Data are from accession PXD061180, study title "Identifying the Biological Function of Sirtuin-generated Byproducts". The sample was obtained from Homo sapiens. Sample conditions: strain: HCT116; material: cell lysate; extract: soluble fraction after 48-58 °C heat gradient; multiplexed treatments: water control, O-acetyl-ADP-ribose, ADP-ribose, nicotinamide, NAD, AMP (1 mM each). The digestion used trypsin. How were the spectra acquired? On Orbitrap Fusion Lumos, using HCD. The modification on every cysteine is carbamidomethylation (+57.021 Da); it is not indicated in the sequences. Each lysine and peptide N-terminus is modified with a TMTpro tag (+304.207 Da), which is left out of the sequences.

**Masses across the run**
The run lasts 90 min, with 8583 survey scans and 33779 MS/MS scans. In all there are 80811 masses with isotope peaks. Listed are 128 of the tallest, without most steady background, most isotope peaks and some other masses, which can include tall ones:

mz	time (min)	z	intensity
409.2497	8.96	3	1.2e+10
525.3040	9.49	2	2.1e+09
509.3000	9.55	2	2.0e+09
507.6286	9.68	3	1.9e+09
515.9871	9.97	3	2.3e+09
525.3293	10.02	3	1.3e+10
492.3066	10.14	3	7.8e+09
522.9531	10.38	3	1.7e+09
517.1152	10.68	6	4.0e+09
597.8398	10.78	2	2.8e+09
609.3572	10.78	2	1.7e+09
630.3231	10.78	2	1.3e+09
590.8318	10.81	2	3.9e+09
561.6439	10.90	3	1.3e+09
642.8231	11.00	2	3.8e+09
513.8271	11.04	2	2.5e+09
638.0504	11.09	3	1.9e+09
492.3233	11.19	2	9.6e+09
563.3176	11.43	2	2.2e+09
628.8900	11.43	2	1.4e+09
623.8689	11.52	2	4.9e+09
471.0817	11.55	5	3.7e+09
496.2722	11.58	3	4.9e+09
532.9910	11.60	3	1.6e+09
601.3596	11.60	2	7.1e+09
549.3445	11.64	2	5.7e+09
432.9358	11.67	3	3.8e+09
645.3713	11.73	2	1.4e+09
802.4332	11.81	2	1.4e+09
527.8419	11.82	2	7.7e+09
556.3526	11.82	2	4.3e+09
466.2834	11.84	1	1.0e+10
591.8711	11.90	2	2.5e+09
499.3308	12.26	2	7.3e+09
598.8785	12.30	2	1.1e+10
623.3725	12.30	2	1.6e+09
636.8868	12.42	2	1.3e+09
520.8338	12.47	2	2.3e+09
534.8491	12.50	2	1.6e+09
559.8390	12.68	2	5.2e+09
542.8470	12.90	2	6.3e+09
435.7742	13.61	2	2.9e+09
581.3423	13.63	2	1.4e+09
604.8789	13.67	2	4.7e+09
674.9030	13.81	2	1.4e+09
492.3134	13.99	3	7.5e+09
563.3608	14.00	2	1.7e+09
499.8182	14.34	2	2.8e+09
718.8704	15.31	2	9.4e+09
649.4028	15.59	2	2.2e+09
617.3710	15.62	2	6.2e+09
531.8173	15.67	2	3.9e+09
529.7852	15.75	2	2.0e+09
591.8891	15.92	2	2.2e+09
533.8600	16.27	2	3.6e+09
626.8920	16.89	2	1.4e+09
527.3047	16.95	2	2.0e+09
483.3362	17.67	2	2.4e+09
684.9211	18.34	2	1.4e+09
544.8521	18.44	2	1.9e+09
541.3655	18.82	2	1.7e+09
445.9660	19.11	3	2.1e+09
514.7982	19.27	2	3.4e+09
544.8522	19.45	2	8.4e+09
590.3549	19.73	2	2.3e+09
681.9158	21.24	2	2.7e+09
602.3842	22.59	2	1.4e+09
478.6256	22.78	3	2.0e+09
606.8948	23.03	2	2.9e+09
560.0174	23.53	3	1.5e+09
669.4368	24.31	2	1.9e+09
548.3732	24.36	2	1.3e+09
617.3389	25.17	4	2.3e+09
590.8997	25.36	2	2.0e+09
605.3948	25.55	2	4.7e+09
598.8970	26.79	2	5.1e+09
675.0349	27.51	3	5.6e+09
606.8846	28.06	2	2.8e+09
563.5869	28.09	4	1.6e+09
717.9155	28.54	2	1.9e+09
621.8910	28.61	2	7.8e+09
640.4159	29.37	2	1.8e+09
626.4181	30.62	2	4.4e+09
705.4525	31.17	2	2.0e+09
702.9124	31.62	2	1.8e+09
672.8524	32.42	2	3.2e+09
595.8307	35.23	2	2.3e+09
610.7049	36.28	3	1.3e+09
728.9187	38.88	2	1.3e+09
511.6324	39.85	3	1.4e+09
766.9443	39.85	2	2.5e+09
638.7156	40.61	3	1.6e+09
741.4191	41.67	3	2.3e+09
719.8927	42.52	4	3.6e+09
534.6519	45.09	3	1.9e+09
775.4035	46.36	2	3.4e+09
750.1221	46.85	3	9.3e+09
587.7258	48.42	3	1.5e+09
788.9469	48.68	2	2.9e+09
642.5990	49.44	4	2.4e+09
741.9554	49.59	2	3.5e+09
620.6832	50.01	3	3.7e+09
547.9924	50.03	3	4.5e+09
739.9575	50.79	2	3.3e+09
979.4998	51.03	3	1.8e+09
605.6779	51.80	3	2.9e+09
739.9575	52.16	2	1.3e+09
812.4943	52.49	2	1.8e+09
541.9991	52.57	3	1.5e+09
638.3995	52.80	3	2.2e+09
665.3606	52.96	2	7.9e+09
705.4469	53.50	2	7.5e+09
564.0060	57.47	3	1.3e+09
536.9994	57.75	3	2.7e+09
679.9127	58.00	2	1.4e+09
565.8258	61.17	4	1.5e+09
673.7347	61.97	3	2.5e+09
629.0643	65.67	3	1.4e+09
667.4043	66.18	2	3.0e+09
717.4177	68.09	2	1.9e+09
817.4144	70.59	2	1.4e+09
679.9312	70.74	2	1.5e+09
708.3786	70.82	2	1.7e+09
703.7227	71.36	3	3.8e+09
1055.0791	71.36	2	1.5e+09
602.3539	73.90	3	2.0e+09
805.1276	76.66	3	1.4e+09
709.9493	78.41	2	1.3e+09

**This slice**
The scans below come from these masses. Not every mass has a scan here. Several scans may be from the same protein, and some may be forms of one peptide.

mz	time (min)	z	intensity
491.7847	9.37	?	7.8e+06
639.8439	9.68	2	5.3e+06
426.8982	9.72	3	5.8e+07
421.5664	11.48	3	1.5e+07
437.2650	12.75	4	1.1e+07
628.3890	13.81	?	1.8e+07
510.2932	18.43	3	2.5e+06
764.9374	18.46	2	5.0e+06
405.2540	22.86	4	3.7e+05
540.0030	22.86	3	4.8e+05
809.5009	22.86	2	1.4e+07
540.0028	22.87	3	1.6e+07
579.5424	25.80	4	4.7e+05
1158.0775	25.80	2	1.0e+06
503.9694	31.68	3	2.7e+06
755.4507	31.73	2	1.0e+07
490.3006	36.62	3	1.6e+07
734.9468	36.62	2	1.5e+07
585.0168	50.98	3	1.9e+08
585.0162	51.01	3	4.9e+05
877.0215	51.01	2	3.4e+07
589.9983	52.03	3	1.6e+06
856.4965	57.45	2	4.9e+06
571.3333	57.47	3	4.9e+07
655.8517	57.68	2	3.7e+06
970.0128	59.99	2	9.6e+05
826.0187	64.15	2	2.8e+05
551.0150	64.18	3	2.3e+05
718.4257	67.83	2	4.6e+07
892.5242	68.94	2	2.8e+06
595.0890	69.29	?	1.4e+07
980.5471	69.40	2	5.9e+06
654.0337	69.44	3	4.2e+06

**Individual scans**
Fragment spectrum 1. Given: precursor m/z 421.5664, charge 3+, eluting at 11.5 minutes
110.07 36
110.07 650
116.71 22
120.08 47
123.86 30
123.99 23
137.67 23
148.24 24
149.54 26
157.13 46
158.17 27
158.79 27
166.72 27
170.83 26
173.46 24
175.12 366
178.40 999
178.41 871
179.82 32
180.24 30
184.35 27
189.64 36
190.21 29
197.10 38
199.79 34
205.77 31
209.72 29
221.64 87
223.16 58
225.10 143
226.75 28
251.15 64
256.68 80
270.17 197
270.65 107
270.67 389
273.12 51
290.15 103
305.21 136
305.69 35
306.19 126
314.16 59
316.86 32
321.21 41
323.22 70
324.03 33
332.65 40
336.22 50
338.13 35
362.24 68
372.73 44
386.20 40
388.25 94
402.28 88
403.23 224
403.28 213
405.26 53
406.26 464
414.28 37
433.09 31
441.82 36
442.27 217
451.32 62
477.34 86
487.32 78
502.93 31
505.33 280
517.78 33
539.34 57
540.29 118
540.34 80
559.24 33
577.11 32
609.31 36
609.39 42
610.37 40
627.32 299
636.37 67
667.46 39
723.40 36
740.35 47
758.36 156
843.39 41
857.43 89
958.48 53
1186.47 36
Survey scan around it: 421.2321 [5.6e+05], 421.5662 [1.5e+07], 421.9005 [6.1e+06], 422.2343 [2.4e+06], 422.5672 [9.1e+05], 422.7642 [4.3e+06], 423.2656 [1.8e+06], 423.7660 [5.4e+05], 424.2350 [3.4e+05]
What each peak is:
175.12 → y1
290.15 → y2
403.23 → y3
540.29 → y4
270.65 → y4^2
627.32 → y5
314.16 → y5^2
758.36 → y6
857.43 → y7
406.26 → b1
505.33 → b2
636.37 → b3
723.40 → b4
273.12 → y2-17
386.20 → y3-17
609.31 → y5-18
740.35 → y6-18
487.32 → b2-18
477.34 → a2
110.07 → imm(H)
305.21 → whole tag
Shortlist:
1) TVMSHLDR - firm

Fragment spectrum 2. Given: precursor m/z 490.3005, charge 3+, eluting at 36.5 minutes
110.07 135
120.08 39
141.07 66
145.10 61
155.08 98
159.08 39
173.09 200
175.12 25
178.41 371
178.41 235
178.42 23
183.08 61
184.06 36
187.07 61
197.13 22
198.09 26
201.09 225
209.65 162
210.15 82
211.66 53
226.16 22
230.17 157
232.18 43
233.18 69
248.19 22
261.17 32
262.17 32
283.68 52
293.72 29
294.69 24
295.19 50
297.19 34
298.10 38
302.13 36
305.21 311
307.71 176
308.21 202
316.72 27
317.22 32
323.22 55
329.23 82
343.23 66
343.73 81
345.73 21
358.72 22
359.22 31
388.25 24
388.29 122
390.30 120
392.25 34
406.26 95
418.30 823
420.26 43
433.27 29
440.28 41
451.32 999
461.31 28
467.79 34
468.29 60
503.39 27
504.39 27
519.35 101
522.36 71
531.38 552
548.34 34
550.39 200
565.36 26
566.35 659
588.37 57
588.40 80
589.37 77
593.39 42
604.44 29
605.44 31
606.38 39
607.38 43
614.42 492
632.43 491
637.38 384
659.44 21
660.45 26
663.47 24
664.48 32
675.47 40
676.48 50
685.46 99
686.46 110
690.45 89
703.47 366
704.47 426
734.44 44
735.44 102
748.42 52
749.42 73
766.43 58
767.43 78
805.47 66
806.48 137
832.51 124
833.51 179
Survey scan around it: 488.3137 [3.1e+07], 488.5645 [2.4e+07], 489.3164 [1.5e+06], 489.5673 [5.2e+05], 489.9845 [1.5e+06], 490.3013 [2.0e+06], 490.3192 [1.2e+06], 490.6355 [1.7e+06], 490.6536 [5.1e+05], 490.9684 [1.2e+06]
What each peak is:
451.32 → y1
226.16 → y1^2
566.35 → y2
283.68 → y2^2
637.38 → y3
766.43 → y4
418.30 → b1
531.38 → b2
632.43 → b3
703.47 → b4
832.51 → b5
548.34 → y2-18
748.42 → y4-18
614.42 → b3-18
685.46 → b4-18
390.30 → a1
503.39 → a2
604.44 → a3
675.47 → a4
145.10 → internal TA-28
155.08 → internal TA-18
159.08 → internal AD-28
173.09 → internal TA
183.08 → internal AE-18
187.07 → internal AD
201.09 → internal AE
302.13 → internal TAE
305.21 → whole tag
Shortlist:
1) LLTAEADK - firm

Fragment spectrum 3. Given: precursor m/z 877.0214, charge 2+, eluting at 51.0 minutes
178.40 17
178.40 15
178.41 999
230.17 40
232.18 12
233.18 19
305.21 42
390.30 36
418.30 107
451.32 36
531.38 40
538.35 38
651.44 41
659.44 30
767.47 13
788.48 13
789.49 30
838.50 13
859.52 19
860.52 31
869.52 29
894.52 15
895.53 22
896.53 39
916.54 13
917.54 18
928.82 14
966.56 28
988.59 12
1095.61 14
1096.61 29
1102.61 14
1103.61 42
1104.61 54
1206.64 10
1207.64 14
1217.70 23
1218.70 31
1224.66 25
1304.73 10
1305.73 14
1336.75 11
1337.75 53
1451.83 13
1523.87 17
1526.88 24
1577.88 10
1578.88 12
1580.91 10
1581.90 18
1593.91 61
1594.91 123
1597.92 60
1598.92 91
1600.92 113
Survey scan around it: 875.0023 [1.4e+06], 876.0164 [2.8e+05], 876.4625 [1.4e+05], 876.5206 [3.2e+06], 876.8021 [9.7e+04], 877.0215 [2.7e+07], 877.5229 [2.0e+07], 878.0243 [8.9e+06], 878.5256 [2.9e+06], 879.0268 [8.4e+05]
What each peak is:
451.32 → y1
538.35 → y2
651.44 → y3
894.52 → y6
418.30 → b1
531.38 → b2
659.44 → b3
788.48 → b4
859.52 → b5
916.54 → b6
1102.61 → b8
390.30 → a1
305.21 → whole tag
Shortlist:
1) ILQEAGADISK - good

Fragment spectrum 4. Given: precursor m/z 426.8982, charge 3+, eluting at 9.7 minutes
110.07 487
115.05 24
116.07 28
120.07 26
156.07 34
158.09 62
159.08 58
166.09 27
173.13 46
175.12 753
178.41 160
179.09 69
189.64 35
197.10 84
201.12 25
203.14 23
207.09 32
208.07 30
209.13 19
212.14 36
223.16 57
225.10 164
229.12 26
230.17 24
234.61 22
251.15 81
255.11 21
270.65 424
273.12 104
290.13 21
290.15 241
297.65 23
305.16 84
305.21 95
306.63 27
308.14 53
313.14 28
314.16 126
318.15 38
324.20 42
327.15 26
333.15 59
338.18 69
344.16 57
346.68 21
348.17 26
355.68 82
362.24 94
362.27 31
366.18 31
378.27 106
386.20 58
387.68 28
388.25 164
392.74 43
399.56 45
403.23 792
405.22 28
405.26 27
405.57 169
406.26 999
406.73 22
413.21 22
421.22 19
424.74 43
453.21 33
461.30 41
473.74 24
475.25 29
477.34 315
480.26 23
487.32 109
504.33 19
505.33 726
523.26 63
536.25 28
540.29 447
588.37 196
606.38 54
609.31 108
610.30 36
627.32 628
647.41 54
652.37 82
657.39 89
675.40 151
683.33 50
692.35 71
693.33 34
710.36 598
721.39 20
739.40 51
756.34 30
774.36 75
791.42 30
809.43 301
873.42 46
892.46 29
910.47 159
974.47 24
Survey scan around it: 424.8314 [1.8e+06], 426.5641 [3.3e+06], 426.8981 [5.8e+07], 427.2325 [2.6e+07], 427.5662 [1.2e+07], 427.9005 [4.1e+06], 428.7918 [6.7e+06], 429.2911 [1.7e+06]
Compared with scan 1, this peptide measures about 16.00 Da heavier. The peaks in common include that scan's b2, y1, y2, y3, y4, y4^2, y5 and y5^2. Moved by the same mass: scan 1's b3 to 652.37, b4 to 739.40, y6 to 774.36, y7 to 873.42.
What each peak is:
175.12 → y1
290.15 → y2
403.23 → y3
540.29 → y4
270.65 → y4^2
627.32 → y5
314.16 → y5^2
774.36 → y6
387.68 → y6^2
873.42 → y7
406.26 → b1
505.33 → b2
652.37 → b3
739.40 → b4
158.09 → y1-17
273.12 → y2-17
386.20 → y3-17
523.26 → y4-17
609.31 → y5-18
610.30 → y5-17
305.16 → y5-18^2
710.36 → y6-64
756.34 → y6-18
355.68 → y6-64^2
809.43 → y7-64
487.32 → b2-18
588.37 → b3-64
675.40 → b4-64
721.39 → b4-18
378.27 → a1
477.34 → a2
405.57 → p-64^3
421.22 → p-17^3
197.10 → internal SH-28
201.12 → internal LD-28
207.09 → internal SH-18
223.16 → internal HL-28
225.10 → internal SH
229.12 → internal LD
251.15 → internal HL
338.18 → internal SHL
366.18 → internal HLD
453.21 → internal SHLD
110.07 → imm(H)
305.21 → whole tag
Shortlist:
1) TVM(ox)SHLDR - firm

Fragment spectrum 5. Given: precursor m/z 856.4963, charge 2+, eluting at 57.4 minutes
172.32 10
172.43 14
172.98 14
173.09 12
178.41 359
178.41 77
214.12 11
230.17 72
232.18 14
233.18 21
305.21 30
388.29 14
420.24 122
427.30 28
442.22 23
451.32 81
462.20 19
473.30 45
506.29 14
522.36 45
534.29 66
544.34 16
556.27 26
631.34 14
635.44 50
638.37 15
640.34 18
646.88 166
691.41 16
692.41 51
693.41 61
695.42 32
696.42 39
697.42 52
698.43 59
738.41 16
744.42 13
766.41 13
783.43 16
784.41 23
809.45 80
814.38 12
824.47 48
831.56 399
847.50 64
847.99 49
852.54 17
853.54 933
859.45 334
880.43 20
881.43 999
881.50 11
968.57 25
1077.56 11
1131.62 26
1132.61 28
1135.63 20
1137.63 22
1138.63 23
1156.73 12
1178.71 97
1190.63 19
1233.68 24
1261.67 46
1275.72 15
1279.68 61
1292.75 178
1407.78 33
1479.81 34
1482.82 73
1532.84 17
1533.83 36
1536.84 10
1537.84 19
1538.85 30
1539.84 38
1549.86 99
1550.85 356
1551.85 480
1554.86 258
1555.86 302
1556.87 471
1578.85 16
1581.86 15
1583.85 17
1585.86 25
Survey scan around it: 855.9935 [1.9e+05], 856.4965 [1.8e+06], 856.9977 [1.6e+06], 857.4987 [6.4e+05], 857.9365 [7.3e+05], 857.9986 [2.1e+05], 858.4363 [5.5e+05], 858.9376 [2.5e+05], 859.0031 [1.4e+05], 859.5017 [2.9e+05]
What each peak is:
451.32 → y1
522.36 → y2
635.44 → y3
831.56 → y5
968.57 → y6
1178.71 → y8
1292.75 → y9
646.88 → y9^2
420.24 → b1
534.29 → b2
631.34 → b3
744.42 → b4
881.43 → b5
1077.56 → b7
1190.63 → b8
1261.67 → b9
1275.72 → y9-17
638.37 → y9-17^2
506.29 → a2
1233.68 → a9
847.50 → p-18^2
847.99 → p-17^2
462.20 → internal NPLD(na)
305.21 → whole tag
Shortlist:
1) DNPLDPVLAK with a sodium ion in place of a proton (+21.982 Da); the site is not settled - good

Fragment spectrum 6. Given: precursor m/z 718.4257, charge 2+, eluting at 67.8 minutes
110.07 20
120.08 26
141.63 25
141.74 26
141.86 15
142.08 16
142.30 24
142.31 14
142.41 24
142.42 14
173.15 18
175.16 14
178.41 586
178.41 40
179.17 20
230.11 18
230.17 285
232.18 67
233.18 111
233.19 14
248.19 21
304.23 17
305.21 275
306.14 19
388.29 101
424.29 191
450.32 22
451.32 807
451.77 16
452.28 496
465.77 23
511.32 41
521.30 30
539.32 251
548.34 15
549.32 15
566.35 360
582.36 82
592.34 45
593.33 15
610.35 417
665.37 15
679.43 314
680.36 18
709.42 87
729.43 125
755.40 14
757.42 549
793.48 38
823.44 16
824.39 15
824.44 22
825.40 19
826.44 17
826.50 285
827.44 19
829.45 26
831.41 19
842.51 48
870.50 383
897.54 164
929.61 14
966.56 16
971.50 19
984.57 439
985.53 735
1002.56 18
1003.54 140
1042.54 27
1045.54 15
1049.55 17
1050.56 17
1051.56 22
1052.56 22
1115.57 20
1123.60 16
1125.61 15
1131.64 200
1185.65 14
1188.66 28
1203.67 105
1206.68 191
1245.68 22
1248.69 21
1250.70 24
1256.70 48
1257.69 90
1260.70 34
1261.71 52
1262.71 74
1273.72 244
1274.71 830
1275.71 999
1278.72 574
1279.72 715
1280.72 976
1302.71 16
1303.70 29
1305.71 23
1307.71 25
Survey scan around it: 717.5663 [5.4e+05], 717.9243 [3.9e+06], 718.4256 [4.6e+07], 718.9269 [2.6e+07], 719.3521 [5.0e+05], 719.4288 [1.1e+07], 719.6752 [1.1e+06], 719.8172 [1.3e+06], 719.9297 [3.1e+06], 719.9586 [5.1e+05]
What each peak is:
451.32 → y1
566.35 → y2
679.43 → y3
826.50 → y4
897.54 → y5
984.57 → y6
452.28 → b1
539.32 → b2
610.35 → b3
757.42 → b4
870.50 → b5
985.53 → b6
548.34 → y2-18
549.32 → y2-17
966.56 → y6-18
521.30 → b2-18
592.34 → b3-18
424.29 → a1
511.32 → a2
582.36 → a3
729.43 → a4
842.51 → a5
709.42 → p-18^2
306.14 → internal SAF
120.08 → imm(F)
305.21 → whole tag
Shortlist:
1) FSAFLDK - firm

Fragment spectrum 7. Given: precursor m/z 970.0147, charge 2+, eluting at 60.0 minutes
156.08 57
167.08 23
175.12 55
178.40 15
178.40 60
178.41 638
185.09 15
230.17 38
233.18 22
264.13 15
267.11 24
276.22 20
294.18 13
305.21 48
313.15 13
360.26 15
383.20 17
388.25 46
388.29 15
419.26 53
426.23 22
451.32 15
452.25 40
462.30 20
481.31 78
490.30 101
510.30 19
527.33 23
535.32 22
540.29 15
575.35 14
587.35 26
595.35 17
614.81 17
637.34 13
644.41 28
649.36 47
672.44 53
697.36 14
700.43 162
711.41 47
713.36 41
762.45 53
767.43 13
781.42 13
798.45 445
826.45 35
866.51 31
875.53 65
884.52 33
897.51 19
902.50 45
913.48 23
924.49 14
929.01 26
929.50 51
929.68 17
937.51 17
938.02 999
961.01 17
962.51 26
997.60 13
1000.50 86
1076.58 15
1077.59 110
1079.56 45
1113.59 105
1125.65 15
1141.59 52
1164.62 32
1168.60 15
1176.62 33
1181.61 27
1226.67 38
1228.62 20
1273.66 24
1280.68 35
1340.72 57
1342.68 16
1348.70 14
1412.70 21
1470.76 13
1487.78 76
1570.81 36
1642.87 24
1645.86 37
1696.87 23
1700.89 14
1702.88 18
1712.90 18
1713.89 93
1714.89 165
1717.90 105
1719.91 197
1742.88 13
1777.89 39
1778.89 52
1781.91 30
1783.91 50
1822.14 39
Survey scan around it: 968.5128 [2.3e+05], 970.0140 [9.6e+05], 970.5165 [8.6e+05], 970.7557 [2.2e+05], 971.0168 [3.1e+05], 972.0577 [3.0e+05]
What each peak is:
175.12 → y1
527.33 → y5
711.41 → y7
798.45 → y8
913.48 → y9
1000.50 → y10
1113.59 → y11
1226.67 → y12
1340.72 → y13
1487.78 → y14
452.25 → b1
713.36 → b3
826.45 → b4
1141.59 → b7
1228.62 → b8
1412.70 → b10
510.30 → y5-17
781.42 → y8-17
1470.76 → y14-17
535.32 → b2-64
649.36 → b3-64
762.45 → b4-64
875.53 → b5-64
1077.59 → b7-64
1164.62 → b8-64
1348.70 → b10-64
938.02 → p-64^2
961.01 → p-18^2
305.21 → whole tag
Shortlist:
1) M(ox)FNIISDSPSPIAAR - firm

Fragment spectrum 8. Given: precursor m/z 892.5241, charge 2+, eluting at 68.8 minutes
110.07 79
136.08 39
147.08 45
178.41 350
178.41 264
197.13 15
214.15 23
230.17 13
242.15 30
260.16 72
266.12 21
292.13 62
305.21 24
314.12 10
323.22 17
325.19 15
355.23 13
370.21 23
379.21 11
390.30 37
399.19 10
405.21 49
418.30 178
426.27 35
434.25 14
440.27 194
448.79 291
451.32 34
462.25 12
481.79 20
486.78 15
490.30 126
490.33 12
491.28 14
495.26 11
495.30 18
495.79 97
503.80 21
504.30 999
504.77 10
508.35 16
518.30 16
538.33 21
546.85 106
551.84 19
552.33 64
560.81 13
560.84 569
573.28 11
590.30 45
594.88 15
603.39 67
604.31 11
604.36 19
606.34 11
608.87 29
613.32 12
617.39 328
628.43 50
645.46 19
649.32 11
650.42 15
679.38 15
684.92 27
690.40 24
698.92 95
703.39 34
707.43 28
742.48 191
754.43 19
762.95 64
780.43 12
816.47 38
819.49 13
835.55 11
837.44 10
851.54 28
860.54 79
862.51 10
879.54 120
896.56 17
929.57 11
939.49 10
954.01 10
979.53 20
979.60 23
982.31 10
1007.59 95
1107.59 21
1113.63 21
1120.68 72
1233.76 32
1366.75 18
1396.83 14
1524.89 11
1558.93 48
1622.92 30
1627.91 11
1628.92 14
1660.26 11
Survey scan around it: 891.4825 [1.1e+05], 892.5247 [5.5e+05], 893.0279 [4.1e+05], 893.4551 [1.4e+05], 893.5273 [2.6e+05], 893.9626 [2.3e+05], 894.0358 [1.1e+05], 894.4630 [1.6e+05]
What each peak is:
147.08 → y1
260.16 → y2
1366.75 → y11
418.30 → b1
628.43 → b3
742.48 → b4
879.54 → b5
1007.59 → b6
504.30 → b6^2
1120.68 → b7
560.84 → b7^2
1233.76 → b8
617.39 → b8^2
1396.83 → b9
698.92 → b9^2
1524.89 → b10
762.95 → b10^2
819.49 → b11^2
242.15 → y2-18
370.21 → y3-18
862.51 → b5-17
495.30 → b6-18^2
495.79 → b6-17^2
551.84 → b7-18^2
552.33 → b7-17^2
608.87 → b8-17^2
690.40 → b9-17^2
754.43 → b10-17^2
390.30 → a1
851.54 → a5
979.60 → a6
266.12 → internal HQ
292.13 → internal YQ
325.19 → internal PIN
355.23 → internal QII
379.21 → internal HQI
405.21 → internal IYQ
462.25 → internal PINH
518.30 → internal QIIY
590.30 → internal PINHQ
703.39 → internal PINHQI
110.07 → imm(H)
136.08 → imm(Y)
305.21 → whole tag
Shortlist:
1) LPINHQIIYQLQ - firm

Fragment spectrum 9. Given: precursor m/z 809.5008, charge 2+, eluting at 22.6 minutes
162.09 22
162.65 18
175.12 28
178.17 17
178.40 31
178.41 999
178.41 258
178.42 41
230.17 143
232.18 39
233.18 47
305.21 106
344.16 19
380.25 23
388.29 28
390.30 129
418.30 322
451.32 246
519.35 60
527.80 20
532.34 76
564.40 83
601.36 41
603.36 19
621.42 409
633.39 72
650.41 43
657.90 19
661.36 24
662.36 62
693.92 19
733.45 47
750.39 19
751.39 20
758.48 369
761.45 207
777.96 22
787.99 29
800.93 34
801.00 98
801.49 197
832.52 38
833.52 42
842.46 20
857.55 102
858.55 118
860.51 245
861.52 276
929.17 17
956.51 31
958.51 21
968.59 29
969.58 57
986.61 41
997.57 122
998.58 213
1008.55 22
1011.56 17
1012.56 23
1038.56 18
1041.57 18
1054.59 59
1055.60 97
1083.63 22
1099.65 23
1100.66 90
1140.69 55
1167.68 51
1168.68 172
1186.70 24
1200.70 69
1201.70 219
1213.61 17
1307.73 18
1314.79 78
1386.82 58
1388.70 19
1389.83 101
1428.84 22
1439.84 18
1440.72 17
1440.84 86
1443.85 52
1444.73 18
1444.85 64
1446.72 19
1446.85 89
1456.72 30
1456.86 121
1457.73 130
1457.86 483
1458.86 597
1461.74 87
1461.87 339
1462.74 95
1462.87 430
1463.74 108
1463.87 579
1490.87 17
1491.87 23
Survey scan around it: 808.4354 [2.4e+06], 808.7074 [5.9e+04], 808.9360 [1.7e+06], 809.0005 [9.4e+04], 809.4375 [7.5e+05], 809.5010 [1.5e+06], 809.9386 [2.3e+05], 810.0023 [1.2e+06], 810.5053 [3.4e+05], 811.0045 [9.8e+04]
What each peak is:
451.32 → y1
564.40 → y2
621.42 → y3
758.48 → y4
857.55 → y5
1099.65 → y7
1200.70 → y8
418.30 → b1
519.35 → b2
633.39 → b3
761.45 → b4
860.51 → b5
997.57 → b6
1054.59 → b7
527.80 → b7^2
1167.68 → b8
390.30 → a1
733.45 → a4
832.52 → a5
969.58 → a6
344.16 → internal TNQ
305.21 → whole tag
Shortlist:
1) ITNQVHGLK - firm

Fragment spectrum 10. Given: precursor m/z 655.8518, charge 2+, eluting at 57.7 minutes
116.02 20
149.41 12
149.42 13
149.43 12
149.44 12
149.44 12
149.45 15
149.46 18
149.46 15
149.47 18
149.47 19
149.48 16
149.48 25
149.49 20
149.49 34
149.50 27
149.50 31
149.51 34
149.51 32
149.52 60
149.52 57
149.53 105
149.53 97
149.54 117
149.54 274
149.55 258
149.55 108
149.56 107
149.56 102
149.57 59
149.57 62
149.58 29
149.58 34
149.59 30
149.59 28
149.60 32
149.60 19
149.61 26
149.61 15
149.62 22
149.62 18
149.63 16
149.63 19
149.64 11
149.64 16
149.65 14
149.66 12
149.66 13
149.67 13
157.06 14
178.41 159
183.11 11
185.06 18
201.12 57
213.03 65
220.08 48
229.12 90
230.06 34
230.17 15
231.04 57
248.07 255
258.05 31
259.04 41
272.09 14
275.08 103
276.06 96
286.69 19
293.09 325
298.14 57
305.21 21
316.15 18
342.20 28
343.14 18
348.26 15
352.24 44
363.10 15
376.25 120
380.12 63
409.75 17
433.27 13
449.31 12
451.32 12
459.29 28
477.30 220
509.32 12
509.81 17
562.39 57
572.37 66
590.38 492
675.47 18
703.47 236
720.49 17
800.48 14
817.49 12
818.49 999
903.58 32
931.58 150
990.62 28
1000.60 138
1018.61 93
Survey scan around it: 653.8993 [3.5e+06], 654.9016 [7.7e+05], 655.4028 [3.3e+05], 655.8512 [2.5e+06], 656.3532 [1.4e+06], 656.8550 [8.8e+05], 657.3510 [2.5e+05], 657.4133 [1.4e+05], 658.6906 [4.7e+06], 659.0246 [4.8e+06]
What each peak is:
293.09 → y2
380.12 → y3
376.25 → b1
477.30 → b2
590.38 → b3
703.47 → b4
818.49 → b5
931.58 → b6
1018.61 → b7
275.08 → y2-18
276.06 → y2-17
363.10 → y3-17
459.29 → b2-18
572.37 → b3-18
800.48 → b5-18
1000.60 → b7-18
348.26 → a1
449.31 → a2
562.39 → a3
675.47 → a4
903.58 → a6
990.62 → a7
183.11 → internal LS-18
201.12 → internal LS
220.08 → internal SC-28
229.12 → internal LD
230.06 → internal SC-18
248.07 → internal SC
298.14 → internal DLS-18
316.15 → internal DLS
342.20 → internal ILD
305.21 → whole tag
Shortlist:
1) ATILDLSCN - firm

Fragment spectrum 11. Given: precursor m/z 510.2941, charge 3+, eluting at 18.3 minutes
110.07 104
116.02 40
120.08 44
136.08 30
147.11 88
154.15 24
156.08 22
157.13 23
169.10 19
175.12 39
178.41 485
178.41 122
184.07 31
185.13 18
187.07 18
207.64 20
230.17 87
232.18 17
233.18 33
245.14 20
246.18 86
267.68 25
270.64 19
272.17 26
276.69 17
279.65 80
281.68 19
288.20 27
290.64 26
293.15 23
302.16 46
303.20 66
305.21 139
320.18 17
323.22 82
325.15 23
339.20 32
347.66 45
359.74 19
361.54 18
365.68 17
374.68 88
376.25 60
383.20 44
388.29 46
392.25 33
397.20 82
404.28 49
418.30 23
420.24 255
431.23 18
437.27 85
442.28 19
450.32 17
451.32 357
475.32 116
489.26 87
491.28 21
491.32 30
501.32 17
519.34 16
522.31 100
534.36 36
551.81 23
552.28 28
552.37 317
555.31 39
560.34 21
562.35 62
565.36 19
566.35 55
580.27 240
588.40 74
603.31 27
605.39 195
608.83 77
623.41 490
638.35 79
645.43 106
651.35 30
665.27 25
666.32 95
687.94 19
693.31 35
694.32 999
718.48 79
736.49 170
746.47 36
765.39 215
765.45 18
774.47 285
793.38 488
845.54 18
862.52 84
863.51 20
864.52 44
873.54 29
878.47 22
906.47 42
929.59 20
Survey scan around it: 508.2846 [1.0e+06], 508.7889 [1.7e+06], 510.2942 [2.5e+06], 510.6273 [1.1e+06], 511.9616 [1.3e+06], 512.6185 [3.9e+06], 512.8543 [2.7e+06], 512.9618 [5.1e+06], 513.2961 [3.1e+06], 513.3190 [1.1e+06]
What each peak is:
451.32 → y1
552.37 → y2
276.69 → y2^2
623.41 → y3
736.49 → y4
420.24 → b1
580.27 → b2
694.32 → b3
793.38 → b4
906.47 → b5
534.36 → y2-18
267.68 → y2-18^2
605.39 → y3-18
303.20 → y3-18^2
718.48 → y4-18
359.74 → y4-18^2
392.25 → a1
552.28 → a2
666.32 → a3
765.39 → a4
878.47 → a5
157.13 → internal IA-28
185.13 → internal IA
305.21 → whole tag
Shortlist:
1) DCNVIATK - firm

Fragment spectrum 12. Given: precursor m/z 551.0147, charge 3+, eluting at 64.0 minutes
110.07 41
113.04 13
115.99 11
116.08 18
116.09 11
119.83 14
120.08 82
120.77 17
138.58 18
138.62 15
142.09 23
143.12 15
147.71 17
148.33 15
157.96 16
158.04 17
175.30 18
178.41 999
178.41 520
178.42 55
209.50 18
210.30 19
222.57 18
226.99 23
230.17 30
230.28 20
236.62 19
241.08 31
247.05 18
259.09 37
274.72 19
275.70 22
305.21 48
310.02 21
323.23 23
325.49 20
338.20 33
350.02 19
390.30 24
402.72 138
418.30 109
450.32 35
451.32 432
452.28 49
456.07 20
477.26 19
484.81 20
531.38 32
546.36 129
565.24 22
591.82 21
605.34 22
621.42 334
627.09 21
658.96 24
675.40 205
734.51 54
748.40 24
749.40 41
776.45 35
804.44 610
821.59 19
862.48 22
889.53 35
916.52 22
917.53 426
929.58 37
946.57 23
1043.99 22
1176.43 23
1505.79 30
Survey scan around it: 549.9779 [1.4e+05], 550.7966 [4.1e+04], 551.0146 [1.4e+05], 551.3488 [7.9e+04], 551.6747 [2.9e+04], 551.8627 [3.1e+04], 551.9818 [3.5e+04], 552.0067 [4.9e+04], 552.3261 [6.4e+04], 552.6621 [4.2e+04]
What each peak is:
451.32 → y1
275.70 → y2^2
621.42 → y3
734.51 → y4
418.30 → b1
546.36 → b2
675.40 → b3
804.44 → b4
917.53 → b5
390.30 → a1
776.45 → a4
889.53 → a5
241.08 → internal EE-18
259.09 → internal EE
305.21 → whole tag
Shortlist:
1) LQEELIAVK - firm

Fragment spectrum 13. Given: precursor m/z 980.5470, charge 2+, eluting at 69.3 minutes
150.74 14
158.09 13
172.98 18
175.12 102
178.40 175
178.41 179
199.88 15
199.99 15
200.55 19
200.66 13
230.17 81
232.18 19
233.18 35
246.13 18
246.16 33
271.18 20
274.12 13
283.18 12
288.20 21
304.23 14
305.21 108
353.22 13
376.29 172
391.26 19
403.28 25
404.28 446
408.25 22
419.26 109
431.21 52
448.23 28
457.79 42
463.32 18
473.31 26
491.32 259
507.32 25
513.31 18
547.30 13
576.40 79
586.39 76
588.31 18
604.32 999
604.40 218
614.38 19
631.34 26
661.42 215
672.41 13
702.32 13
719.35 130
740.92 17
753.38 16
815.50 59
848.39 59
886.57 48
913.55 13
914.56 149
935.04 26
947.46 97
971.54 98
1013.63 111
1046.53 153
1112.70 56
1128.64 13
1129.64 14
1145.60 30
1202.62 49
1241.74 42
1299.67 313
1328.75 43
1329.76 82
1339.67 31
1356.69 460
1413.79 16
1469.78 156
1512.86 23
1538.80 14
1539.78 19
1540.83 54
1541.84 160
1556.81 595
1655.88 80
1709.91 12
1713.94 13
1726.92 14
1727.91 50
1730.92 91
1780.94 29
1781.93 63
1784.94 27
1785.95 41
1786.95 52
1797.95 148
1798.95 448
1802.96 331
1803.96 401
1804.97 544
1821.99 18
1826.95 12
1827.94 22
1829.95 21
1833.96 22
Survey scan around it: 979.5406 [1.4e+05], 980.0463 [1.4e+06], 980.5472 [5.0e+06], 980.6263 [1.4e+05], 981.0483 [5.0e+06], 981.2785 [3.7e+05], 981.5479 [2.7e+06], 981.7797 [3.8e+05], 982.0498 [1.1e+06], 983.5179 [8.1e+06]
What each peak is:
175.12 → y1
288.20 → y2
448.23 → y3
547.30 → y4
604.32 → y5
719.35 → y6
848.39 → y7
947.46 → y8
1046.53 → y9
1145.60 → y10
1202.62 → y11
1299.67 → y12
1356.69 → y13
1469.78 → y14
1556.81 → y15
404.28 → b1
491.32 → b2
604.40 → b3
661.42 → b4
815.50 → b6
914.56 → b7
1013.63 → b8
1112.70 → b9
1241.74 → b10
1413.79 → b12
1512.86 → b13
158.09 → y1-17
271.18 → y2-17
431.21 → y3-17
702.32 → y6-17
1339.67 → y13-17
1538.80 → y15-18
1539.78 → y15-17
473.31 → b2-18
586.39 → b3-18
376.29 → a1
463.32 → a2
576.40 → a3
886.57 → a7
971.54 → p-18^2
246.13 → internal CI-28
274.12 → internal CI
353.22 → internal PGVV
305.21 → whole tag
Shortlist:
1) VSLGPGVVVEDGVCIR - firm

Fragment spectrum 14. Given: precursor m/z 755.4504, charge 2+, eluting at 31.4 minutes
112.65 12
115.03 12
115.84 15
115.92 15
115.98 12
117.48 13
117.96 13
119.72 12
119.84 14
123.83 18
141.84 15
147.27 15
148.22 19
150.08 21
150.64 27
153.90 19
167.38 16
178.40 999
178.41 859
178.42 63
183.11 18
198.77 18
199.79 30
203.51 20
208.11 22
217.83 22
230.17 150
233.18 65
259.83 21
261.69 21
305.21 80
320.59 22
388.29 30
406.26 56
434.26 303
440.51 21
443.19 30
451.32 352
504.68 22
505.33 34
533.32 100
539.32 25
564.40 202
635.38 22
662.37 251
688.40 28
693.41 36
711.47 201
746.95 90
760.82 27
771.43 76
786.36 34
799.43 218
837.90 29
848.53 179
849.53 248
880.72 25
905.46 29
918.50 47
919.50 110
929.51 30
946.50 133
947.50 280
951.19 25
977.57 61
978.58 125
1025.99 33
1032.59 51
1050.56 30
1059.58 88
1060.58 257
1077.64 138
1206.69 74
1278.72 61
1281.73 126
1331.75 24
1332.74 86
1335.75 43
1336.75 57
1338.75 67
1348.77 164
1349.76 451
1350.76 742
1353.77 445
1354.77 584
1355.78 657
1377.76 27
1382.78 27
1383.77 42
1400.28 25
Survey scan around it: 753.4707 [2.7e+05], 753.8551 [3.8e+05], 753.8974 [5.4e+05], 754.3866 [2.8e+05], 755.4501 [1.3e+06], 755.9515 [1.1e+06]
What each peak is:
451.32 → y1
564.40 → y2
711.47 → y3
848.53 → y4
977.57 → y5
434.26 → b1
533.32 → b2
662.37 → b3
799.43 → b4
946.50 → b5
1059.58 → b6
406.26 → a1
505.33 → a2
771.43 → a4
918.50 → a5
305.21 → whole tag
Shortlist:
1) EVEHFLK - firm

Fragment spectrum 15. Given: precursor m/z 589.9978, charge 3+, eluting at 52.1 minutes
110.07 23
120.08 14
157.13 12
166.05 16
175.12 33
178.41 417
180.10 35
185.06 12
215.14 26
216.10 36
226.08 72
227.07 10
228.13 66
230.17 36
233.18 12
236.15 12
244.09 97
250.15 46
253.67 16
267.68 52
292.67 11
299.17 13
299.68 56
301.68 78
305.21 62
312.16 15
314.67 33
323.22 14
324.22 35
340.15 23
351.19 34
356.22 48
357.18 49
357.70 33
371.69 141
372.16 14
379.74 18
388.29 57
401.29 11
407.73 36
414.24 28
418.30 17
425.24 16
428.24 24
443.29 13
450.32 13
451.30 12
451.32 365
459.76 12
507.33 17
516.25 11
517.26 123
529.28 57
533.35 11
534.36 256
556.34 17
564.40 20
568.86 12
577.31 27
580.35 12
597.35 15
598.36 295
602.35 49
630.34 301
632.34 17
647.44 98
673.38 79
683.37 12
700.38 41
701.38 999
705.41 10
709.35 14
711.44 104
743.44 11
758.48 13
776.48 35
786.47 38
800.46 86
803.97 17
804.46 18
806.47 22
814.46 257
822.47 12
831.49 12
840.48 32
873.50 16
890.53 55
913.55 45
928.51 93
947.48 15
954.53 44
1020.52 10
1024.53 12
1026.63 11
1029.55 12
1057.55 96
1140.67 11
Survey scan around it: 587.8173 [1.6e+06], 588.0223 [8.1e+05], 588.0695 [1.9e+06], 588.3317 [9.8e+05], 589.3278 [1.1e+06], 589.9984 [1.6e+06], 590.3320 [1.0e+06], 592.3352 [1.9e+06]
What each peak is:
451.32 → y1
598.36 → y2
299.68 → y2^2
711.44 → y3
356.22 → y3^2
840.48 → y4
954.53 → y5
517.26 → b2
630.34 → b3
701.38 → b4
814.46 → b5
928.51 → b6
1057.55 → b7
534.36 → y2-64
580.35 → y2-18
267.68 → y2-64^2
647.44 → y3-64
324.22 → y3-64^2
776.48 → y4-64
822.47 → y4-18
890.53 → y5-64
683.37 → b4-18
602.35 → a3
673.38 → a4
786.47 → a5
1029.55 → a7
216.10 → internal NE-28
226.08 → internal NE-18
228.13 → internal IN
244.09 → internal NE
299.17 → internal AIN
357.18 → internal INE
305.21 → whole tag
Shortlist:
1) N(-nh3)DIAINELM(ox)K - fair

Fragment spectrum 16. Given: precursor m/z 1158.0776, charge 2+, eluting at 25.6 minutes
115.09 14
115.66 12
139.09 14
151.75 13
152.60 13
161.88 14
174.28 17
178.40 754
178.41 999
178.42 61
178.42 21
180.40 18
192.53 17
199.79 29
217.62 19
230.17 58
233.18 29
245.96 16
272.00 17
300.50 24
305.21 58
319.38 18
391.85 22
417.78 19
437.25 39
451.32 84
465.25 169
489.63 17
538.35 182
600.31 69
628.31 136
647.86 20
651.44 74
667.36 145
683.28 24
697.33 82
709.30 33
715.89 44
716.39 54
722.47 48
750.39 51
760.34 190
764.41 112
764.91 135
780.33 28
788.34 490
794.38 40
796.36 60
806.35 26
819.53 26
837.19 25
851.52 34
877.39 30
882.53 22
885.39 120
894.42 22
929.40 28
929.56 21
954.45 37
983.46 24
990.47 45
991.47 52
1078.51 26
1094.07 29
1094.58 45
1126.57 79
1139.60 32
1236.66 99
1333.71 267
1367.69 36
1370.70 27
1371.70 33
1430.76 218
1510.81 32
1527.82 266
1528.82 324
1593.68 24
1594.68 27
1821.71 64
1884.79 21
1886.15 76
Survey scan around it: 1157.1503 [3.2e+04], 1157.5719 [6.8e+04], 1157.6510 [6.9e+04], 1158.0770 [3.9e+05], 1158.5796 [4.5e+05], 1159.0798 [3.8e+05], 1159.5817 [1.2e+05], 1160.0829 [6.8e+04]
What each peak is:
451.32 → y1
538.35 → y2
651.44 → y3
722.47 → y4
851.52 → y5
1139.60 → y7
1236.66 → y8
1333.71 → y9
667.36 → y9^2
1430.76 → y10
715.89 → y10^2
1527.82 → y11
764.41 → y11^2
465.25 → b1
628.31 → b2
788.34 → b3
885.39 → b4
1593.68 → b10
437.25 → a1
600.31 → a2
760.34 → a3
683.28 → internal PPCQEA
709.30 → internal PPPCQE
305.21 → whole tag
716.39 → y10^2 isotope
764.91 → y11^2 isotope
1528.82 → y11 isotope
1594.68 → b10 isotope
Shortlist:
1) CYCPPPPCQEAISK - firm

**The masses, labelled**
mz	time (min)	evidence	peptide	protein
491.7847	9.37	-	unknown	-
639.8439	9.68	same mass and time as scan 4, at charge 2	TVM(ox)SHLDR	PTER
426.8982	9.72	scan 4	TVM(ox)SHLDR	PTER
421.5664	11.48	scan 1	TVMSHLDR	PTER
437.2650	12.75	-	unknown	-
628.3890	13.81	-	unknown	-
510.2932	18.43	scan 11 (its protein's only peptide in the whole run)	DCNVIATK	BLTP3B (rests on one peptide)
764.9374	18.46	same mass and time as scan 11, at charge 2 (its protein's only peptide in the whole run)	DCNVIATK	BLTP3B (rests on one peptide)
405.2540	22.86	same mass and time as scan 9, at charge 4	ITNQVHGLK	PSMD7
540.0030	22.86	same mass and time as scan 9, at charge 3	ITNQVHGLK	PSMD7
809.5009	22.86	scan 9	ITNQVHGLK	PSMD7
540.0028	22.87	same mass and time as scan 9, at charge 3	ITNQVHGLK	PSMD7
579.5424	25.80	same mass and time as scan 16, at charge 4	CYCPPPPCQEAISK	PTER
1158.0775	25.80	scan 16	CYCPPPPCQEAISK	PTER
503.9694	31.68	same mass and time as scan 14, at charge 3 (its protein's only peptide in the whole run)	EVEHFLK	SLC16A3 (or a close relative) (rests on one peptide)
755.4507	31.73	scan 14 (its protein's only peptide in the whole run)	EVEHFLK	SLC16A3 (or a close relative) (rests on one peptide)
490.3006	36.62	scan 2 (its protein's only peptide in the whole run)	LLTAEADK	PLRG1 (rests on one peptide)
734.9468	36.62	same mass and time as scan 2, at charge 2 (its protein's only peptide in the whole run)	LLTAEADK	PLRG1 (rests on one peptide)
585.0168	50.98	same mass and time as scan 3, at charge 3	ILQEAGADISK	PTER
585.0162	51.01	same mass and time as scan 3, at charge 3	ILQEAGADISK	PTER
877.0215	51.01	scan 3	ILQEAGADISK	PTER
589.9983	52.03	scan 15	N(-nh3)DIAINELM(ox)K (uncertain)	PSMD7, if the peptide is right
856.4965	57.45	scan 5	DNPLDPVLAK with a sodium ion in place of a proton (+21.982 Da); the site is not settled	LRRC59
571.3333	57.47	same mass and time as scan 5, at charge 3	DNPLDPVLAK plus a sodium ion in place of a proton (+21.982 Da), site not determined	LRRC59
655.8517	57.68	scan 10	ATILDLSCN	LRRC59
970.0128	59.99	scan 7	M(ox)FNIISDSPSPIAAR	RASA1
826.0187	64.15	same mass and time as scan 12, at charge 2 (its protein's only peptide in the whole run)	LQEELIAVK	EVI5 (rests on one peptide)
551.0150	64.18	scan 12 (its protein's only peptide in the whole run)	LQEELIAVK	EVI5 (rests on one peptide)
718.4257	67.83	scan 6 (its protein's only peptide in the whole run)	FSAFLDK	ALG13 (rests on one peptide)
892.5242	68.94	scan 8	LPINHQIIYQLQ	PSMD7
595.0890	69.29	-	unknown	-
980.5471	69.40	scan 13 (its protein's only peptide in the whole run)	VSLGPGVVVEDGVCIR	GMPPB (rests on one peptide)
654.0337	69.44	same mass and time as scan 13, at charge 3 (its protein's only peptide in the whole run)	VSLGPGVVVEDGVCIR	GMPPB (rests on one peptide)

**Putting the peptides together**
- Scans 1, 3, 4 and 16: 3 peptides of N-acetyltaurine hydrolase (PTER, Q96BW5). These scans cover residues 36-49 and 215-233 of its 349 residues.
- Scans 5 and 10: 2 peptides of Leucine-rich repeat-containing protein 59 (LRRC59, Q96AG4). These scans cover residues 41-49 and 117-126 of its 307 residues.
- Scans 8 and 9: 2 peptides of 26S proteasome non-ATPase regulatory subunit 7 (PSMD7, P51665). These scans cover residues 191-199 and 220-231 of its 324 residues. Scan 15 may belong here too.